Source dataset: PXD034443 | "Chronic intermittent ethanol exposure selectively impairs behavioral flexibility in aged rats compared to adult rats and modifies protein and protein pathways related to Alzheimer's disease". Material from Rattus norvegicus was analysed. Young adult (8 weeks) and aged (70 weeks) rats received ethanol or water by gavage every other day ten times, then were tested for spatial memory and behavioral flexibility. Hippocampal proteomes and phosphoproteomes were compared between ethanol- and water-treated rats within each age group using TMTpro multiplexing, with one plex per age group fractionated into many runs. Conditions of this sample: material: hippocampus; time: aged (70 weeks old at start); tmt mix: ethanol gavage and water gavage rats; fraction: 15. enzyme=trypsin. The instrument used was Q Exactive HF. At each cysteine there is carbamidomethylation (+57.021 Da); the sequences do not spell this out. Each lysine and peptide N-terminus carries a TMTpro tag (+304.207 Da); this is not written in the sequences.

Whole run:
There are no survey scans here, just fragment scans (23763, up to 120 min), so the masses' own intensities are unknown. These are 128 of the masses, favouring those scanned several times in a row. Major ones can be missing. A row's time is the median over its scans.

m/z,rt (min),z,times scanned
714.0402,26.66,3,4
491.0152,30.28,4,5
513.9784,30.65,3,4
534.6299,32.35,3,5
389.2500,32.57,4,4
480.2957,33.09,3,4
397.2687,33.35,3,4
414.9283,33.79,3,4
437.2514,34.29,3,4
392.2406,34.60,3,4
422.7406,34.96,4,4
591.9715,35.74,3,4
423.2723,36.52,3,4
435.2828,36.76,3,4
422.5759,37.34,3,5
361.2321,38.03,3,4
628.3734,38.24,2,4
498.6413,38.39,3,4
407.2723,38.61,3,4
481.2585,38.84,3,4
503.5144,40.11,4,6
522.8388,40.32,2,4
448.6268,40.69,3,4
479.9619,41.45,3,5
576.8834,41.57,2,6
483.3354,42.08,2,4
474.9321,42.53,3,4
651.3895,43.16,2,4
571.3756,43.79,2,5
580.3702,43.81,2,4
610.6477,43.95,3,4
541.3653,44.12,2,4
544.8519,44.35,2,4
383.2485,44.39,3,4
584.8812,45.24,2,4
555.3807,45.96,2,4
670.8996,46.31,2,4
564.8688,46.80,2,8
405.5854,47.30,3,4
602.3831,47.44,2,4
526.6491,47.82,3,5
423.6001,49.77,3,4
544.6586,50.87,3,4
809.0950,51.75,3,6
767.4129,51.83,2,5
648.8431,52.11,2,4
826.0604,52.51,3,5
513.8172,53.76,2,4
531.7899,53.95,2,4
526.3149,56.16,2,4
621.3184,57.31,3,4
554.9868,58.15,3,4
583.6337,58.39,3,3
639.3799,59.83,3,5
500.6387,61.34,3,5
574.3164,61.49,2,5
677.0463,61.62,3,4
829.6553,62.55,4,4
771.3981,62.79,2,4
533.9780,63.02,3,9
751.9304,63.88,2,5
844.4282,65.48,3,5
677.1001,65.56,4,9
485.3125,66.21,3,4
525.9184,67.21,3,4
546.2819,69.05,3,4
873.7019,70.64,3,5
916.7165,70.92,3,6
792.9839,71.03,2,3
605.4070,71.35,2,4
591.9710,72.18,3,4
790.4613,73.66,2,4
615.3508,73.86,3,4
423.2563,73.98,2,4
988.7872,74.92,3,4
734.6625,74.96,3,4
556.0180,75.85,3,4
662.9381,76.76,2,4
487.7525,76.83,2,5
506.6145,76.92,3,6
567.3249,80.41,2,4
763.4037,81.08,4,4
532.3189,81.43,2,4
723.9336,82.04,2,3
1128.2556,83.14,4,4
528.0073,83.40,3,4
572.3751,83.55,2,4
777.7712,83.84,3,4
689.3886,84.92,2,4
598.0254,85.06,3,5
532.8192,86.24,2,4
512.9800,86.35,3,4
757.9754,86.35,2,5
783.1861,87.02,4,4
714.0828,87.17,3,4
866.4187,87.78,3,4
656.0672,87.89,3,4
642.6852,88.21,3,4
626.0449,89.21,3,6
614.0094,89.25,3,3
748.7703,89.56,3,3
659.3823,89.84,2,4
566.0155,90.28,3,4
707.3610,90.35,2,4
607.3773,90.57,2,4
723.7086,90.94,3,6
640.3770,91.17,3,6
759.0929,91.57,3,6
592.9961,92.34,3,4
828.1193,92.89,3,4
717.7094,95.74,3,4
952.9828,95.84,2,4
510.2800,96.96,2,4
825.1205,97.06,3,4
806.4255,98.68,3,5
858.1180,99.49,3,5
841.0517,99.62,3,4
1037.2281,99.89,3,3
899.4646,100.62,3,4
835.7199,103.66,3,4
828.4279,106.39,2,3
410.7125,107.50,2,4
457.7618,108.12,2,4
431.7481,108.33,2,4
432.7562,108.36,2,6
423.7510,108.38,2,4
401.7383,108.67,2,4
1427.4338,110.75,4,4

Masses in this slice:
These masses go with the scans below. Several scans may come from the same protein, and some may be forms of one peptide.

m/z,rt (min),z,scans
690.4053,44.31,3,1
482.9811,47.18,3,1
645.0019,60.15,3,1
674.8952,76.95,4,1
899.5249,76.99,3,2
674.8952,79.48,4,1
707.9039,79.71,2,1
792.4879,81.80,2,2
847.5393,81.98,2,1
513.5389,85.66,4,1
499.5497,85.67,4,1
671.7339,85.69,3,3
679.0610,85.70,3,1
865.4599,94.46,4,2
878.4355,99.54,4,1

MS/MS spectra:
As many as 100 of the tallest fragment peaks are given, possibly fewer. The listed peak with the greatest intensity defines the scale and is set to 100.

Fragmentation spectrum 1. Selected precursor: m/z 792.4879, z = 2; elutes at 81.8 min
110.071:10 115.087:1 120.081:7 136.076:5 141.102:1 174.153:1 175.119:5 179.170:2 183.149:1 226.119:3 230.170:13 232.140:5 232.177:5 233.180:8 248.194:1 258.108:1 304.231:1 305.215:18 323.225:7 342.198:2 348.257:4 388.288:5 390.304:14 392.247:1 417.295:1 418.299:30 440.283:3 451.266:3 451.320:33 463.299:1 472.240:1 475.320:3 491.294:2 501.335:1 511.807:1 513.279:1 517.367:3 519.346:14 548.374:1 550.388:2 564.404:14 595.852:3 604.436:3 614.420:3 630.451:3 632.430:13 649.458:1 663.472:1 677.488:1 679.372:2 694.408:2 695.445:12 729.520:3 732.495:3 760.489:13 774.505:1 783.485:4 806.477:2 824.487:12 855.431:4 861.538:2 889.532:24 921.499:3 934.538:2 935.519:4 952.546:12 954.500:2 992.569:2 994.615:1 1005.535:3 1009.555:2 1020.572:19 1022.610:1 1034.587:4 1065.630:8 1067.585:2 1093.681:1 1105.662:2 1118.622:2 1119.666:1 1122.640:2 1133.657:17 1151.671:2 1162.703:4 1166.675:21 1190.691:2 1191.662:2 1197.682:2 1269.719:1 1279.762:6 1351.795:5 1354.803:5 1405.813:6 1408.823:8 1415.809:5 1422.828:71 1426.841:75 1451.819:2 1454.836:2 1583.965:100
Assignment: ITLQEMLK - 0.99
Protein: Conserved oligomeric Golgi complex subunit 1 (Cog1, A0A8I6AFV4)
Fragment ions: 305.22 -> intact tag; 390.30 -> a(1); 418.30 -> b(1); 451.32 -> y(1); 472.24 -> internal TLQE; 501.34 -> b(2)-H2O; 519.35 -> b(2); 564.40 -> y(2); 604.44 -> a(3); 614.42 -> b(3)-H2O; 632.43 -> b(3); 695.45 -> y(3); 732.50 -> a(4); 760.49 -> b(4); 783.49 -> prec-H2O++; 806.48 -> y(4)-H2O; 824.49 -> y(4); 861.54 -> a(5); 889.53 -> b(5); 934.54 -> y(5)-H2O; 935.52 -> y(5)-NH3; 952.55 -> y(5); 1020.57 -> b(6); 1065.63 -> y(6); 1105.66 -> a(7); 1133.66 -> b(7); 1166.68 -> y(7); 1583.97 -> prec
Likely also present: IVIVPSLNPDGR [z=2] - 175.12 -> y(1); 232.14 -> y(2); 517.37 -> b(2); 630.45 -> b(3); 729.52 -> b(4); 855.43 -> y(8); 954.50 -> y(9); 1067.59 -> y(10)

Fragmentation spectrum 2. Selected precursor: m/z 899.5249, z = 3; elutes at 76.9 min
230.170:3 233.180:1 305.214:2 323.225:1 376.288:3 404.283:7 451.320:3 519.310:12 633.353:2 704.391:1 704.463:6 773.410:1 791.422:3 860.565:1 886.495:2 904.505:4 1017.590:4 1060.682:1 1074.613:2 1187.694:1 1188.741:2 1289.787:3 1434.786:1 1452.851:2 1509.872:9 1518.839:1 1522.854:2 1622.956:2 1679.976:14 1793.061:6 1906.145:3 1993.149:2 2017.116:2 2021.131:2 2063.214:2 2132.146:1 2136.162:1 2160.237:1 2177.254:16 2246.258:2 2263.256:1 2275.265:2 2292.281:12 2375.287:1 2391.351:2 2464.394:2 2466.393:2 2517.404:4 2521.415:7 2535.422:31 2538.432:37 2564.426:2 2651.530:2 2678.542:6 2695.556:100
Assignment: VN(+0.98)NASLIGLGYTQSLRPGVK - 0.98
Protein: Non-selective voltage-gated ion channel VDAC3 (Vdac3, Q9R1Z0)
Fragment ions: 305.21 -> intact tag; 376.29 -> a(1); 404.28 -> b(1); 451.32 -> y(1); 519.31 -> b(2); 633.35 -> b(3); 704.39 -> b(4); 704.46 -> y(4); 773.41 -> b(5)-H2O; 791.42 -> b(5); 860.57 -> y(5); 886.50 -> b(6)-H2O; 904.51 -> b(6); 1017.59 -> b(7); 1060.68 -> y(7); 1074.61 -> b(8); 1187.69 -> b(9); 1188.74 -> y(8); 1289.79 -> y(9); 1452.85 -> y(10); 1509.87 -> y(11); 1622.96 -> y(12); 1679.98 -> y(13); 1793.06 -> y(14); 1906.15 -> y(15); 2160.24 -> y(18)-H2O; 2246.26 -> b(19); 2275.27 -> y(19)-H2O

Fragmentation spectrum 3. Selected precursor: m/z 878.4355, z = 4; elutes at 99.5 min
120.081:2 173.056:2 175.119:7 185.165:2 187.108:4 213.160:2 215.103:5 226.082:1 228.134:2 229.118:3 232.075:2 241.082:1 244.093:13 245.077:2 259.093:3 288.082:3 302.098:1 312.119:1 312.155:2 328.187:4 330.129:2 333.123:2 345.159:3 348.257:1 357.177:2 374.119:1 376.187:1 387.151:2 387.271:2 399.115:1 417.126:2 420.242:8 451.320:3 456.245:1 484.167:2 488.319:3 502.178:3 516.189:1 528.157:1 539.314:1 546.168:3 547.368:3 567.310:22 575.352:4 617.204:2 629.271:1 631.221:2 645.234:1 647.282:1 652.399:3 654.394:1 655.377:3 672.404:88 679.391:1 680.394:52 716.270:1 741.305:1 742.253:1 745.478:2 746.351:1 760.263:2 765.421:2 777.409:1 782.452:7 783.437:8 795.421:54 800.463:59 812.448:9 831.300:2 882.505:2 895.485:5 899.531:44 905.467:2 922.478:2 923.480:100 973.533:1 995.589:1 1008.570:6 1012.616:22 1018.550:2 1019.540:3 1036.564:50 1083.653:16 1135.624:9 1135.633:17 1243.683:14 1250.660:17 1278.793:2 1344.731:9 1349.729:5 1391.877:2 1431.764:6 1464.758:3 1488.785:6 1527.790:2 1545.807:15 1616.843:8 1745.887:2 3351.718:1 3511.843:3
Assignment: DFLDQLVDVDGDEEAGGSTCALVQPSTIVR - 0.99
Protein: RAS protein activator like 1 (Rasal1, D3ZHY9)
Fragment ions: 120.08 -> F immonium; 173.06 -> internal DG; 175.12 -> y(1); 185.17 -> internal LV-CO; 187.11 -> internal VD-CO; 213.16 -> internal LV; 215.10 -> internal VD; 228.13 -> internal VQ; 229.12 -> internal LD; 232.08 -> internal CA; 241.08 -> internal EE-H2O; 244.09 -> internal DQ; 245.08 -> internal DE; 259.09 -> internal EE; 288.08 -> internal DGD; 302.10 -> internal GDE; 328.19 -> internal LVD; 330.13 -> internal DVD; 333.12 -> internal TCA; 345.16 -> internal CAL; 357.18 -> internal LDQ; 374.12 -> internal DEE; 376.19 -> internal FLD; 387.15 -> internal DVDG; 387.27 -> y(3); 417.13 -> internal DGDE; 420.24 -> b(1); 456.25 -> internal DQLV; 488.32 -> y(4); 539.31 -> a(2); 567.31 -> b(2); 575.35 -> y(5); 652.40 -> a(3); 654.39 -> y(6)-H2O; 655.38 -> y(6)-NH3; 672.40 -> y(6); 680.39 -> b(3); 777.41 -> b(4)-H2O; 782.45 -> y(7)-H2O; 783.44 -> y(7)-NH3; 795.42 -> b(4); 800.46 -> y(7); 882.51 -> y(8)-NH3; 895.49 -> a(5); 899.53 -> y(8); 905.47 -> b(5)-H2O; 923.48 -> b(5); 995.59 -> y(9)-NH3; 1008.57 -> a(6); 1012.62 -> y(9); 1018.55 -> b(6)-H2O; 1019.54 -> b(6)-NH3; 1036.56 -> b(6); 1083.65 -> y(10); 1135.63 -> b(7); 1243.68 -> y(11); 1250.66 -> b(8); 1344.73 -> y(12); 1349.73 -> b(9); 1431.76 -> y(13); 1464.76 -> b(10); 1488.79 -> y(14); 1527.79 -> y(15)-H2O; 1545.81 -> y(15); 1616.84 -> y(16); 1745.89 -> y(17)

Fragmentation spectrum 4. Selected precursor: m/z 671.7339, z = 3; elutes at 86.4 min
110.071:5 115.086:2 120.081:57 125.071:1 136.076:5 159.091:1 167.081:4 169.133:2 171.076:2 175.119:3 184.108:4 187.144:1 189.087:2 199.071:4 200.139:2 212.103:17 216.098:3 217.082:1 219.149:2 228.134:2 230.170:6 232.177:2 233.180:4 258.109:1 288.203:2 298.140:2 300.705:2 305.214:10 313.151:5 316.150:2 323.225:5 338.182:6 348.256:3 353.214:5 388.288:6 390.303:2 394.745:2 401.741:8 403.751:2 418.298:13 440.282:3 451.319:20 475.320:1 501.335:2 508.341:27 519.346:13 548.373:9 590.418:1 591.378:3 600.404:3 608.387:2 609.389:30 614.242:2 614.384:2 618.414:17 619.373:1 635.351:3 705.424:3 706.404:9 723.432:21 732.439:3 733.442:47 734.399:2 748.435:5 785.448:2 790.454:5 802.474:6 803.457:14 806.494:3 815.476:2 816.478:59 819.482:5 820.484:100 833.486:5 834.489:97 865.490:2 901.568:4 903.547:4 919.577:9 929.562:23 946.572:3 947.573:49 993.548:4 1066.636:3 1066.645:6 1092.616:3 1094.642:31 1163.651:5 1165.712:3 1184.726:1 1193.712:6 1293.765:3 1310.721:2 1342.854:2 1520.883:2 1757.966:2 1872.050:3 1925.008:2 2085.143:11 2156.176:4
Assignment: LTVDTIFVPNTGK - 0.99
Protein: Non-selective voltage-gated ion channel VDAC3 (Vdac3, Q9R1Z0)
Fragment ions: 120.08 -> F immonium; 184.11 -> internal PN-CO; 189.09 -> internal DT-CO; 199.07 -> internal DT-H2O; 212.10 -> internal PN; 216.10 -> internal NT; 217.08 -> internal DT; 298.14 -> internal TVD-H2O; 305.21 -> intact tag; 313.15 -> internal PNT; 316.15 -> internal TVD; 353.21 -> y(4)-H2O++; 390.30 -> a(1); 401.74 -> y(5)-H2O++; 418.30 -> b(1); 451.32 -> y(1); 501.34 -> b(2)-H2O; 508.34 -> y(2); 519.35 -> b(2); 590.42 -> a(3); 591.38 -> y(3)-H2O; 600.40 -> b(3)-H2O; 609.39 -> y(3); 618.41 -> b(3); 705.42 -> y(4)-H2O; 706.40 -> y(4)-NH3; 723.43 -> y(4); 733.44 -> b(4); 802.47 -> y(5)-H2O; 803.46 -> y(5)-NH3; 806.49 -> a(5); 816.48 -> b(5)-H2O; 820.48 -> y(5); 834.49 -> b(5); 919.58 -> a(6); 929.56 -> b(6)-H2O; 947.57 -> b(6); 1066.65 -> a(7); 1094.64 -> b(7); 1165.71 -> a(8); 1193.71 -> b(8)

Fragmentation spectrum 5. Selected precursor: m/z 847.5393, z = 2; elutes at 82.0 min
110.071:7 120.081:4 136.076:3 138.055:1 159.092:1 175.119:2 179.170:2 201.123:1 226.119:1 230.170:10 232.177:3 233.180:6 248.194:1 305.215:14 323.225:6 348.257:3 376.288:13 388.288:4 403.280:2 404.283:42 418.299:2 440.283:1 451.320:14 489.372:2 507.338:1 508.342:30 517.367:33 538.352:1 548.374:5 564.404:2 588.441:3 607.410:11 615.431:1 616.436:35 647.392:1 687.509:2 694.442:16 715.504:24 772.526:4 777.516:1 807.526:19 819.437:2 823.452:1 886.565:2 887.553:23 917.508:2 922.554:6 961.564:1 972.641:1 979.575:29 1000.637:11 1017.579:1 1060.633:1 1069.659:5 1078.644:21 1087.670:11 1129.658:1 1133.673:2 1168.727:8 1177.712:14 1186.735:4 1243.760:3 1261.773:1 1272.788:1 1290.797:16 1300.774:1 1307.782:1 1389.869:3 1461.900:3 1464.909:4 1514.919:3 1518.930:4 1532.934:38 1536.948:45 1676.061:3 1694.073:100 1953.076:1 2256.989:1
Assignment: VIVVGDLSVGK - 0.99
Protein: Ras-related protein Rab-34 (Rab34, Q5U1Y1)
Fragment ions: 201.12 -> internal LS; 305.22 -> intact tag; 376.29 -> a(1); 404.28 -> b(1); 451.32 -> y(1); 489.37 -> a(2); 508.34 -> y(2); 517.37 -> b(2); 588.44 -> a(3); 607.41 -> y(3); 616.44 -> b(3); 687.51 -> a(4); 694.44 -> y(4); 715.50 -> b(4); 772.53 -> b(5); 807.53 -> y(5); 887.55 -> b(6); 922.55 -> y(6); 961.56 -> y(7)-H2O; 972.64 -> a(7); 979.58 -> y(7); 1000.64 -> b(7); 1060.63 -> y(8)-H2O; 1069.66 -> b(8)-H2O; 1078.64 -> y(8); 1087.67 -> b(8); 1168.73 -> b(9)-H2O; 1177.71 -> y(9); 1186.74 -> b(9); 1243.76 -> b(10); 1272.79 -> y(10)-H2O; 1290.80 -> y(10); 1694.07 -> prec

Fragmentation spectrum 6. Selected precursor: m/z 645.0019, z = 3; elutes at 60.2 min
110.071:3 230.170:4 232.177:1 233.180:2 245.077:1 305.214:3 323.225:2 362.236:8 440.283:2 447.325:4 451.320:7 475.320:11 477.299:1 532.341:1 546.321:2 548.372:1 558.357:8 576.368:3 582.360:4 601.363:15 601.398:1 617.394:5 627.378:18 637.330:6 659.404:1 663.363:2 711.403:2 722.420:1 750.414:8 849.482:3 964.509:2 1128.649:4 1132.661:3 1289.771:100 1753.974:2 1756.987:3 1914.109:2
Assignment: ATCLVDEEEMK - 0.90
Protein: Inter-alpha-trypsin inhibitor heavy chain H1 (Itih1, B2RYM3)
Fragment ions: 305.21 -> intact tag; 451.32 -> y(1); 477.30 -> b(2); 582.36 -> y(2); 637.33 -> b(3); 711.40 -> y(3); 722.42 -> a(4); 750.41 -> b(4); 849.48 -> b(5); 964.51 -> b(6)

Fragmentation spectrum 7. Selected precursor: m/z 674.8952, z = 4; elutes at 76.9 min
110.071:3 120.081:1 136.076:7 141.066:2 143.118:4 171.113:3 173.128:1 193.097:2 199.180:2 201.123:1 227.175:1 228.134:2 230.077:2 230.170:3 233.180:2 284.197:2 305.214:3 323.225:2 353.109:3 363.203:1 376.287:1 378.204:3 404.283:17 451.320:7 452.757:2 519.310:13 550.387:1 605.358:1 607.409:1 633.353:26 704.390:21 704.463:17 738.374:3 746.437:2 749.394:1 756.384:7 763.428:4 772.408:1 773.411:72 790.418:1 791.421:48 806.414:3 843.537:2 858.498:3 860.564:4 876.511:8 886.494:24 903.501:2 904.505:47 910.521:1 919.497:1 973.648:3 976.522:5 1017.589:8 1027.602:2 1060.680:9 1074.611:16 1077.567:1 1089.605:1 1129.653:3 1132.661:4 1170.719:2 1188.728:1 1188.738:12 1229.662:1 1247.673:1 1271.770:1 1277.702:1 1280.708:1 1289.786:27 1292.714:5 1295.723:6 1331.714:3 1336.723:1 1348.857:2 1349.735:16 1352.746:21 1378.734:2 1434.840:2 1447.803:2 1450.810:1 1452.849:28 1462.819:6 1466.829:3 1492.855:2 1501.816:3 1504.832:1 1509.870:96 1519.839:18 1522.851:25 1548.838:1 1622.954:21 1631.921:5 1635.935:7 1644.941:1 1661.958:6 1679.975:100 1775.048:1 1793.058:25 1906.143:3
Same neutral mass as scan 2, in a different charge state and at about the same time. Recurring here: scan 2's y(8), y(9), y(10), y(11), y(12), y(13), y(14) and y(15).
Assignment: VN(+0.98)NASLIGLGYTQSLRPGVK - 0.95
Protein: Non-selective voltage-gated ion channel VDAC3 (Vdac3, Q9R1Z0)
Fragment ions: 136.08 -> Y immonium; 143.12 -> internal IG-CO; 171.11 -> internal IG; 173.13 -> internal SL-CO; 199.18 -> internal LI-CO; 201.12 -> internal SL; 227.18 -> internal LI; 228.13 -> internal GLG; 230.08 -> internal N(+0.98)N; 284.20 -> internal LIG; 305.21 -> intact tag; 376.29 -> a(1); 404.28 -> b(1); 451.32 -> y(1); 519.31 -> b(2); 550.39 -> y(2); 605.36 -> a(3); 607.41 -> y(3); 633.35 -> b(3); 704.39 -> b(4); 704.46 -> y(4); 746.44 -> y(11)-H2O++; 763.43 -> a(5); 773.41 -> b(5)-H2O; 791.42 -> b(5); 843.54 -> y(5)-NH3; 860.56 -> y(5); 876.51 -> a(6); 886.49 -> b(6)-H2O; 904.51 -> b(6); 973.65 -> y(6); 1017.59 -> b(7); 1060.68 -> y(7); 1074.61 -> b(8); 1170.72 -> y(8)-H2O; 1188.74 -> y(8); 1271.77 -> y(9)-H2O; 1289.79 -> y(9); 1434.84 -> y(10)-H2O; 1452.85 -> y(10); 1492.86 -> y(11)-NH3; 1509.87 -> y(11); 1622.95 -> y(12); 1661.96 -> y(13)-H2O; 1679.98 -> y(13); 1775.05 -> y(14)-H2O; 1793.06 -> y(14); 1906.14 -> y(15)

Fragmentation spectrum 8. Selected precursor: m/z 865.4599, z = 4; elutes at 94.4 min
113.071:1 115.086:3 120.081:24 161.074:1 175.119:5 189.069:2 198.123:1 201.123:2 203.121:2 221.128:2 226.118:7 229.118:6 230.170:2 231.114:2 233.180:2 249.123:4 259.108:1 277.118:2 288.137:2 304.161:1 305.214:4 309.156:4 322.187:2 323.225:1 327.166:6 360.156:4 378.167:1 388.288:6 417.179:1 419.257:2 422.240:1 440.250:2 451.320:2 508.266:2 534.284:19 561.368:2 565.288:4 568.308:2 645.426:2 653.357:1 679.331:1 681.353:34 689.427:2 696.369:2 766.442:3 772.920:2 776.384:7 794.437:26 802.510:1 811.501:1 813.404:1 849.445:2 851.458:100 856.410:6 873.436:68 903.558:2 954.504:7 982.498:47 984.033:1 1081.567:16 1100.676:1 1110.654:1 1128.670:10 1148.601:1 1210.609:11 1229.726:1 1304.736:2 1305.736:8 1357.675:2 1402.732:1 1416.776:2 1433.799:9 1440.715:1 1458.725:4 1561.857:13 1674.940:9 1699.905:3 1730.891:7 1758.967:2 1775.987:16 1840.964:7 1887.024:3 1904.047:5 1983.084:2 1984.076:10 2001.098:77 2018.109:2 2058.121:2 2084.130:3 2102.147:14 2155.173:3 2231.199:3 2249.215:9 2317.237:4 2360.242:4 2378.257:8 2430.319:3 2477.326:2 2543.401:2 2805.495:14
Assignment: NDFLGMVEFTPQTLQQKPPNGWFR - 0.99
Protein: RAS protein activator like 1 (Rasal1, D3ZHY9)
Fragment ions: 120.08 -> F immonium; 161.07 -> internal GM-CO; 175.12 -> y(1); 189.07 -> internal GM; 198.12 -> internal PQ-CO; 201.12 -> internal VE-CO; 221.13 -> internal FT-CO; 226.12 -> internal PQ; 229.12 -> internal VE; 231.11 -> internal FT-H2O; 249.12 -> internal FT; 259.11 -> internal EF-H2O; 277.12 -> internal EF; 288.14 -> internal GMV; 305.21 -> intact tag; 309.16 -> internal PPN; 322.19 -> y(2); 327.17 -> internal TPQ; 360.16 -> internal MVE; 378.17 -> internal EFT; 417.18 -> internal GMVE; 419.26 -> b(1); 440.25 -> internal PQTL; 508.27 -> y(3); 534.28 -> b(2); 561.37 -> internal QK; 565.29 -> y(4); 568.31 -> internal PQTLQ; 653.36 -> a(3); 679.33 -> y(5); 681.35 -> b(3); 689.43 -> internal QQK; 696.37 -> internal PQTLQQ; 766.44 -> a(4); 772.92 -> y(10)-NH3++; 776.38 -> y(6); 794.44 -> b(4); 802.51 -> internal LQQK; 851.46 -> b(5); 856.41 -> y(7)-NH3; 873.44 -> y(7); 954.50 -> a(6); 982.50 -> b(6); 1081.57 -> b(7); 1210.61 -> b(8); 1305.74 -> y(8); 1357.68 -> b(9); 1416.78 -> y(9)-NH3; 1433.80 -> y(9); 1440.72 -> b(10)-H2O; 1458.73 -> b(10); 1561.86 -> y(10); 1674.94 -> y(11); 1758.97 -> y(12)-NH3; 1775.99 -> y(12); 1887.02 -> y(13)-NH3; 1904.05 -> y(13); 1983.08 -> y(14)-H2O; 1984.08 -> y(14)-NH3; 2001.10 -> y(14); 2084.13 -> y(15)-H2O; 2102.15 -> y(15); 2231.20 -> y(16)-H2O; 2249.22 -> y(16); 2360.24 -> y(17)-H2O; 2378.26 -> y(17); 2477.33 -> y(18)

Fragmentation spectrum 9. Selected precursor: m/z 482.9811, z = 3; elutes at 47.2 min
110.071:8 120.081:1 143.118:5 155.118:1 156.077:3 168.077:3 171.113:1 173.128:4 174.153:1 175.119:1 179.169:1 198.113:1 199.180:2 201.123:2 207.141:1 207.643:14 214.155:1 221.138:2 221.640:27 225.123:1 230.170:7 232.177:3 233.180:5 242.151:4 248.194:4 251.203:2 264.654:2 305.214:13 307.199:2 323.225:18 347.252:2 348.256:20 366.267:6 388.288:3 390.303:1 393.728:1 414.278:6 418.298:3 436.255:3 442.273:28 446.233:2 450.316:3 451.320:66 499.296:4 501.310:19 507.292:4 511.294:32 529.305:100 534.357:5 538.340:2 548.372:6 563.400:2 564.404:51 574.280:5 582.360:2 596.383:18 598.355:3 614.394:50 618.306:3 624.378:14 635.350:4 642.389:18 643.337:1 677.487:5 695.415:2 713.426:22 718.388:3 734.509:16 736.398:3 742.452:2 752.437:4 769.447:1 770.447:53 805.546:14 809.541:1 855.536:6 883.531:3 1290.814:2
Assignment: HSIAGIIK - 0.99
Protein: Tyrosine-protein kinase Fer (Fer, P09760)
Fragment ions: 110.07 -> H immonium; 143.12 -> internal GI-CO; 171.11 -> internal GI; 173.13 -> internal SI-CO; 201.12 -> internal SI; 221.64 -> b(1)++; 242.15 -> internal IAG; 305.21 -> intact tag; 414.28 -> a(1); 442.27 -> b(1); 451.32 -> y(1); 501.31 -> a(2); 511.29 -> b(2)-H2O; 529.31 -> b(2); 564.40 -> y(2); 614.39 -> a(3); 624.38 -> b(3)-H2O; 642.39 -> b(3); 677.49 -> y(3); 695.42 -> b(4)-H2O; 713.43 -> b(4); 734.51 -> y(4); 742.45 -> a(5); 752.44 -> b(5)-H2O; 770.45 -> b(5); 805.55 -> y(5); 855.54 -> a(6); 883.53 -> b(6)

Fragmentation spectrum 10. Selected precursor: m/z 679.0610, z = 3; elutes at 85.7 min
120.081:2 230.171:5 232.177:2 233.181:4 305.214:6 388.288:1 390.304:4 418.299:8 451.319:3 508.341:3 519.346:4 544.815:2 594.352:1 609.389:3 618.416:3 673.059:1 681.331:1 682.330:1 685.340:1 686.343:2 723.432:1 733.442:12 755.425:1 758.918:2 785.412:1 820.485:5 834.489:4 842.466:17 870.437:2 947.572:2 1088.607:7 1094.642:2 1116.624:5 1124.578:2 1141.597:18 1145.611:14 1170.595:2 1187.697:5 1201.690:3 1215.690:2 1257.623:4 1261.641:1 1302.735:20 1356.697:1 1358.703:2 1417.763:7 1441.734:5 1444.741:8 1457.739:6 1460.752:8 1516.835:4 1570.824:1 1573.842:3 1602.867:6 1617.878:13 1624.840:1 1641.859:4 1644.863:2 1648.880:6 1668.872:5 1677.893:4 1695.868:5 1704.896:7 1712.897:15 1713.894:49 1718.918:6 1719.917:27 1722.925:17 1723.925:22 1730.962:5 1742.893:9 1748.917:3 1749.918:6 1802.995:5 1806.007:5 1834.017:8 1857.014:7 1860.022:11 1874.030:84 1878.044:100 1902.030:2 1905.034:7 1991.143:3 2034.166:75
Assignment: no reliable match

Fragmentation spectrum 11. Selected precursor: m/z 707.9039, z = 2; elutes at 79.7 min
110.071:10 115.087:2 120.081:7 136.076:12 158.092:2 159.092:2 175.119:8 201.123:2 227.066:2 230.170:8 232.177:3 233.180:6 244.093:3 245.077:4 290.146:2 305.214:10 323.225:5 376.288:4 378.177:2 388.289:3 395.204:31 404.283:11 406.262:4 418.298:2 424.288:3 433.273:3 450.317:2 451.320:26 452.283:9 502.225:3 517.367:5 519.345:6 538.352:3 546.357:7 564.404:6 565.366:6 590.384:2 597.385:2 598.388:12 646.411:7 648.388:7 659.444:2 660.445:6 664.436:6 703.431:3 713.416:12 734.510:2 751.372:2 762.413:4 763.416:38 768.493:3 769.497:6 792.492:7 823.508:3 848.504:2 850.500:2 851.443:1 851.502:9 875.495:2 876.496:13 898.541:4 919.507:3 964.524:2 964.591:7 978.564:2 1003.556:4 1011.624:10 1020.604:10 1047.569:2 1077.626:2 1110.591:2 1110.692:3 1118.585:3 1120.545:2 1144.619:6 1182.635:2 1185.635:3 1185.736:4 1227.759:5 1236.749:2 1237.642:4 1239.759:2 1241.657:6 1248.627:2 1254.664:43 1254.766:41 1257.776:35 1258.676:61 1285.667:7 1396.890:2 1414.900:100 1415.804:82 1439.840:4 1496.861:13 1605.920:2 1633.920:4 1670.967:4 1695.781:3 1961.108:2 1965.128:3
Assignment: FLVQLDGYR - 0.90
Protein: WD repeat-containing protein 41 (Wdr41, B2RYI7)
Fragment ions: 120.08 -> F immonium; 136.08 -> Y immonium; 158.09 -> y(1)-NH3; 175.12 -> y(1); 305.21 -> intact tag; 378.18 -> y(3)-NH3; 395.20 -> y(3); 424.29 -> a(1); 452.28 -> b(1); 565.37 -> b(2); 664.44 -> b(3); 751.37 -> y(6); 792.49 -> b(4); 1020.60 -> b(6); 1077.63 -> b(7)

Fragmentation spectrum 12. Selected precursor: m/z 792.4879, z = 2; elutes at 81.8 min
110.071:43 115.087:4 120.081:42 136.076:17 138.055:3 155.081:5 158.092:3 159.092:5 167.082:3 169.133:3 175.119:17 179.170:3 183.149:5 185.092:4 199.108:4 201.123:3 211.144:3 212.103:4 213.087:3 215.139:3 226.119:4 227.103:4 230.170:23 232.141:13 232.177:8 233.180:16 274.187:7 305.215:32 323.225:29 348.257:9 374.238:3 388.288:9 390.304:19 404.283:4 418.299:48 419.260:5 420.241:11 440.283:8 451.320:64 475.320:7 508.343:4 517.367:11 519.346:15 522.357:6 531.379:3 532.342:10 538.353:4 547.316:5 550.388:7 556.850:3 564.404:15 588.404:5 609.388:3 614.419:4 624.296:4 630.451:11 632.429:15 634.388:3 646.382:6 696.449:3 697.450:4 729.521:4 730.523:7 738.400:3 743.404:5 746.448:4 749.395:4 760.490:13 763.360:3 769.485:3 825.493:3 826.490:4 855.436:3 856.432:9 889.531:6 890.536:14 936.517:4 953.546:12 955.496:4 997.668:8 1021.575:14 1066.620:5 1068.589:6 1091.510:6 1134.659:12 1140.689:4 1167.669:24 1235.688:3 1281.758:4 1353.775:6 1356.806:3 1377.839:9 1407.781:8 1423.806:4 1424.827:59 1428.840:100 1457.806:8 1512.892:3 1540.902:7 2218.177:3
The same precursor as scan 1 and at about the same time. Recurring here: that scan's b(1), b(2), b(3), b(4), b(5), y(1) and y(2).
Assignment: ITLQEMLK - 0.99
Protein: Conserved oligomeric Golgi complex subunit 1 (Cog1, A0A8I6AFV4)
Fragment ions: 305.22 -> intact tag; 390.30 -> a(1); 418.30 -> b(1); 451.32 -> y(1); 519.35 -> b(2); 564.40 -> y(2); 614.42 -> b(3)-H2O; 632.43 -> b(3); 760.49 -> b(4); 889.53 -> b(5)

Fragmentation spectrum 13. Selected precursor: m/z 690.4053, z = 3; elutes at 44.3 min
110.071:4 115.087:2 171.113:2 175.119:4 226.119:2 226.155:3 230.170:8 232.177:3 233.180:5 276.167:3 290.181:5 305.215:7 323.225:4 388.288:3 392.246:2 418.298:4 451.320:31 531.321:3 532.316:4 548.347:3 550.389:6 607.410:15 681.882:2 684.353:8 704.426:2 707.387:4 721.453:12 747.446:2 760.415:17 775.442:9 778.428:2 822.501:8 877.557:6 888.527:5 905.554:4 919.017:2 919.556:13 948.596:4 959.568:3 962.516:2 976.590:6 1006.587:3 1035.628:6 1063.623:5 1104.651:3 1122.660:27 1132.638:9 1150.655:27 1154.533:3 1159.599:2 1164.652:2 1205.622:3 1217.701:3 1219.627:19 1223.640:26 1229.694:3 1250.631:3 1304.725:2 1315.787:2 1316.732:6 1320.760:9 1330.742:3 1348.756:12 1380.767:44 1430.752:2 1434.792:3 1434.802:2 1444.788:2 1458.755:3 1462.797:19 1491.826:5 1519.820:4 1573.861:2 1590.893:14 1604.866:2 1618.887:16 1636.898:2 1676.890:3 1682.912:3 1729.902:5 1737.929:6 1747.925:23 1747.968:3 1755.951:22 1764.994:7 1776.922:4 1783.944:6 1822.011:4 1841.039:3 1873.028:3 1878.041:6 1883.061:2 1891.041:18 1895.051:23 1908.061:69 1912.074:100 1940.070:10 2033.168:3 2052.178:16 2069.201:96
Assignment: SRPFIASSPTNGVK - 0.99
Protein: Beta-mannosidase (Manba, Q4FZV0)
Fragment ions: 305.22 -> intact tag; 392.25 -> b(1); 451.32 -> y(1); 531.32 -> b(2)-NH3; 532.32 -> b(7)++; 548.35 -> b(2); 550.39 -> y(2); 607.41 -> y(3); 704.43 -> y(4)-NH3; 721.45 -> y(4); 760.42 -> b(12)++; 775.44 -> b(4)-NH3; 822.50 -> y(5); 877.56 -> a(5); 888.53 -> b(5)-NH3; 905.55 -> b(5); 919.56 -> y(6); 948.60 -> a(6); 959.57 -> b(6)-NH3; 976.59 -> b(6); 1006.59 -> y(7); 1035.63 -> a(7); 1063.62 -> b(7); 1122.66 -> a(8); 1132.64 -> b(8)-H2O; 1150.66 -> b(8); 1164.65 -> y(9); 1229.69 -> b(9)-H2O; 1320.76 -> a(10); 1330.74 -> b(10)-H2O; 1348.76 -> b(10); 1434.80 -> a(11); 1444.79 -> b(11)-H2O; 1462.80 -> b(11); 1491.83 -> a(12); 1519.82 -> b(12); 1590.89 -> a(13); 1618.89 -> b(13); 2069.20 -> prec

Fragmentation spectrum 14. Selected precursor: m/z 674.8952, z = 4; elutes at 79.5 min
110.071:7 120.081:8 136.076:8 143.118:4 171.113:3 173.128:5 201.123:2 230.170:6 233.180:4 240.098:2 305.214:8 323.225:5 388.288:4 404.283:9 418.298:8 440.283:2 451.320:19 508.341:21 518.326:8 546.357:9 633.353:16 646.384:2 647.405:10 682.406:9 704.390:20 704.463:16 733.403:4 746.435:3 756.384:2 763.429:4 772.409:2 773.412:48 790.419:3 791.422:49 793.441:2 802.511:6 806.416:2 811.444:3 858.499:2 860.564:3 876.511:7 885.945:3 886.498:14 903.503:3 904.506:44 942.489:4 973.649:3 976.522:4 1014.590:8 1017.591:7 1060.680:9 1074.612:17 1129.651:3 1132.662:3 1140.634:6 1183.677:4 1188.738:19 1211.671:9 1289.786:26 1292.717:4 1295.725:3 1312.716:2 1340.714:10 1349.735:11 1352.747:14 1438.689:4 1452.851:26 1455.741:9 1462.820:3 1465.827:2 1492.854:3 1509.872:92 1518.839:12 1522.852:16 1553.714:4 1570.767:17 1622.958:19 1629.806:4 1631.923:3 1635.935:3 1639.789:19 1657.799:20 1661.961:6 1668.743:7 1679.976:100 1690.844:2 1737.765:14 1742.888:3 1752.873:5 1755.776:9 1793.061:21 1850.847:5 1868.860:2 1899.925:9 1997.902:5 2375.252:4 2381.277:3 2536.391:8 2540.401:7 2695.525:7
Same precursor as scan 7, but 3 min later. A modification may sit on another residue here, which would move the fragments between the two sites. The peaks in common include that scan's y(7), y(8), y(9), y(10), y(11), y(12), y(13) and y(14).
Assignment: VNN(+0.98)ASLIGLGYTQSLRPGVK - 0.95
Protein: Non-selective voltage-gated ion channel VDAC3 (Vdac3, Q9R1Z0)
Fragment ions: 136.08 -> Y immonium; 143.12 -> internal IG-CO; 171.11 -> internal IG; 173.13 -> internal SL-CO; 201.12 -> internal SL; 305.21 -> intact tag; 404.28 -> b(1); 451.32 -> y(1); 518.33 -> b(2); 633.35 -> b(3); 704.39 -> b(4); 704.46 -> y(4); 746.44 -> y(11)-H2O++; 763.43 -> a(5); 773.41 -> b(5)-H2O; 791.42 -> b(5); 860.56 -> y(5); 876.51 -> a(6); 886.50 -> b(6)-H2O; 904.51 -> b(6); 973.65 -> y(6); 1017.59 -> b(7); 1060.68 -> y(7); 1074.61 -> b(8); 1188.74 -> y(8); 1289.79 -> y(9); 1452.85 -> y(10); 1492.85 -> y(11)-NH3; 1509.87 -> y(11); 1622.96 -> y(12); 1661.96 -> y(13)-H2O; 1679.98 -> y(13); 1793.06 -> y(14)

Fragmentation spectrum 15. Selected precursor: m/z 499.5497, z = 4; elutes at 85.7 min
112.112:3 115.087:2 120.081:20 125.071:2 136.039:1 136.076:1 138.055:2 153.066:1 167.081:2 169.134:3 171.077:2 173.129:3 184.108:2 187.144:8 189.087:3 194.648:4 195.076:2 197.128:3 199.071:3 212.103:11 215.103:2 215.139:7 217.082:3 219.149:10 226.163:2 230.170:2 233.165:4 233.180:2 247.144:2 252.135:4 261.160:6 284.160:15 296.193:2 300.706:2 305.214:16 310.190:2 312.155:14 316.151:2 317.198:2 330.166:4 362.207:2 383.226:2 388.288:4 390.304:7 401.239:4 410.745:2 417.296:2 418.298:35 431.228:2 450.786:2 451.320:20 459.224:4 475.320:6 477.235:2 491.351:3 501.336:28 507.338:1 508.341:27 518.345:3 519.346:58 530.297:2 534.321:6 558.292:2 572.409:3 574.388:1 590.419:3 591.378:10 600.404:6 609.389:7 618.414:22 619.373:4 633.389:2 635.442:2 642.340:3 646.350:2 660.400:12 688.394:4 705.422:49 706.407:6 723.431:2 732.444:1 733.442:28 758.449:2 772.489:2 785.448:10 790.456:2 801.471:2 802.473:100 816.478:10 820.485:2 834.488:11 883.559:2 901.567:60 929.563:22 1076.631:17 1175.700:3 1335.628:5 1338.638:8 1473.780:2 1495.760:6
Assignment: LTVDT(-18.01)IFVPNTGK - 0.35 / LTVDTIFVPNT(-18.01)GK - 0.20
The peaks do not settle the modification site.
Protein: Non-selective voltage-gated ion channel VDAC3 (Vdac3, Q9R1Z0), if the peptide is right
Fragment ions (top candidate): 120.08 -> F immonium; 169.13 -> internal T(-18.01)I-CO; 171.08 -> internal DT(-18.01)-CO; 184.11 -> internal PN-CO; 197.13 -> internal T(-18.01)I; 199.07 -> internal DT(-18.01); 212.10 -> internal PN; 215.10 -> internal VD; 219.15 -> internal FV-CO; 226.16 -> y(1)++; 233.17 -> internal IF-CO; 247.14 -> internal FV; 261.16 -> internal IF; 296.19 -> y(3)-H2O++; 305.21 -> intact tag; 312.16 -> internal DT(-18.01)I; 316.15 -> internal TVD; 390.30 -> a(1); 410.75 -> y(5)++; 418.30 -> b(1); 451.32 -> y(1); 459.22 -> internal DT(-18.01)IF; 491.35 -> a(2); 501.34 -> b(2)-H2O; 508.34 -> y(2); 519.35 -> b(2); 590.42 -> a(3); 591.38 -> y(3)-H2O; 600.40 -> b(3)-H2O; 609.39 -> y(3); 618.41 -> b(3); 705.42 -> y(4)-H2O; 706.41 -> y(4)-NH3; 723.43 -> y(4); 733.44 -> b(4); 802.47 -> y(5)-H2O; 816.48 -> b(5); 820.49 -> y(5); 901.57 -> a(6); 929.56 -> b(6); 1076.63 -> b(7); 1175.70 -> b(8)

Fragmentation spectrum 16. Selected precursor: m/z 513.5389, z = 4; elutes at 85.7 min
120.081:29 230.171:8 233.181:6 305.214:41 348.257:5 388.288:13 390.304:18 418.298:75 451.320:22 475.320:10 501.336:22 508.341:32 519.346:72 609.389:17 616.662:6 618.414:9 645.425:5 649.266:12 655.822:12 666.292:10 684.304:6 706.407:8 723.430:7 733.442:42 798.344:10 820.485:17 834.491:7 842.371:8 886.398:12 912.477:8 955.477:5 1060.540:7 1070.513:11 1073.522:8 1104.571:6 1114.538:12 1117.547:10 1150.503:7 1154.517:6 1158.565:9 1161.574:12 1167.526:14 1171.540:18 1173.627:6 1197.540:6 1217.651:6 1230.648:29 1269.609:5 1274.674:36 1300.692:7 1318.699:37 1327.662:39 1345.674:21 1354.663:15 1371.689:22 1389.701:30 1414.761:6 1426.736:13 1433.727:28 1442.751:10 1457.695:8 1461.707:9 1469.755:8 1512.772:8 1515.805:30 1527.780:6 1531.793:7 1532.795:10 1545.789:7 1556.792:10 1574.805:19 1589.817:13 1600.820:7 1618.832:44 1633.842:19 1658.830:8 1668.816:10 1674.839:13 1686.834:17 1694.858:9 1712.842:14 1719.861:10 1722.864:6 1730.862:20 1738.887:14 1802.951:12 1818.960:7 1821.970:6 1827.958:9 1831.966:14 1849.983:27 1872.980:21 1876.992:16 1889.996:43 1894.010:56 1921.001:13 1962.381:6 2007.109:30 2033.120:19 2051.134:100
Assignment: not identified

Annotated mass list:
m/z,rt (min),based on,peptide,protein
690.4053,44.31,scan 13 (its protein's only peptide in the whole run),SRPFIASSPTNGVK,Manba (rests on one peptide)
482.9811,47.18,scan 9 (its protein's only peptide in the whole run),HSIAGIIK,Fer (rests on one peptide)
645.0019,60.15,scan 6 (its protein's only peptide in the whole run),ATCLVDEEEMK,Itih1 (rests on one peptide)
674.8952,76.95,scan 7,VN(+0.98)NASLIGLGYTQSLRPGVK,Vdac3
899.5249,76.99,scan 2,VN(+0.98)NASLIGLGYTQSLRPGVK,Vdac3
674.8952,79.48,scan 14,VNN(+0.98)ASLIGLGYTQSLRPGVK,Vdac3
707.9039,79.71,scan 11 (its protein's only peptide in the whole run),FLVQLDGYR,Wdr41 (rests on one peptide)
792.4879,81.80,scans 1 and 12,ITLQEMLK,Cog1
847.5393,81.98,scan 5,VIVVGDLSVGK,Rab34
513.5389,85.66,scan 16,unknown,-
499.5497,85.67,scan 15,LTVDT(-18.01)IFVPNTGK (only a guess),"Vdac3, if the peptide is right"
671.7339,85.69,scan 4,LTVDTIFVPNTGK,Vdac3
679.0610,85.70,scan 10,unknown,-
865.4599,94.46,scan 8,NDFLGMVEFTPQTLQQKPPNGWFR,Rasal1
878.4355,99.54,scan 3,DFLDQLVDVDGDEEAGGSTCALVQPSTIVR,Rasal1

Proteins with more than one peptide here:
- Scans 2, 4, 7 and 14: 2 peptides of Non-selective voltage-gated ion channel VDAC3 (Vdac3, Q9R1Z0). These scans cover residues 97-109 and 237-256 of its 283 residues. Scan 15 may belong here too.
- Scans 3 and 8: 2 peptides of RAS protein activator like 1 (Rasal1, D3ZHY9). These scans cover residues 209-232 and 539-568 of its 801 residues.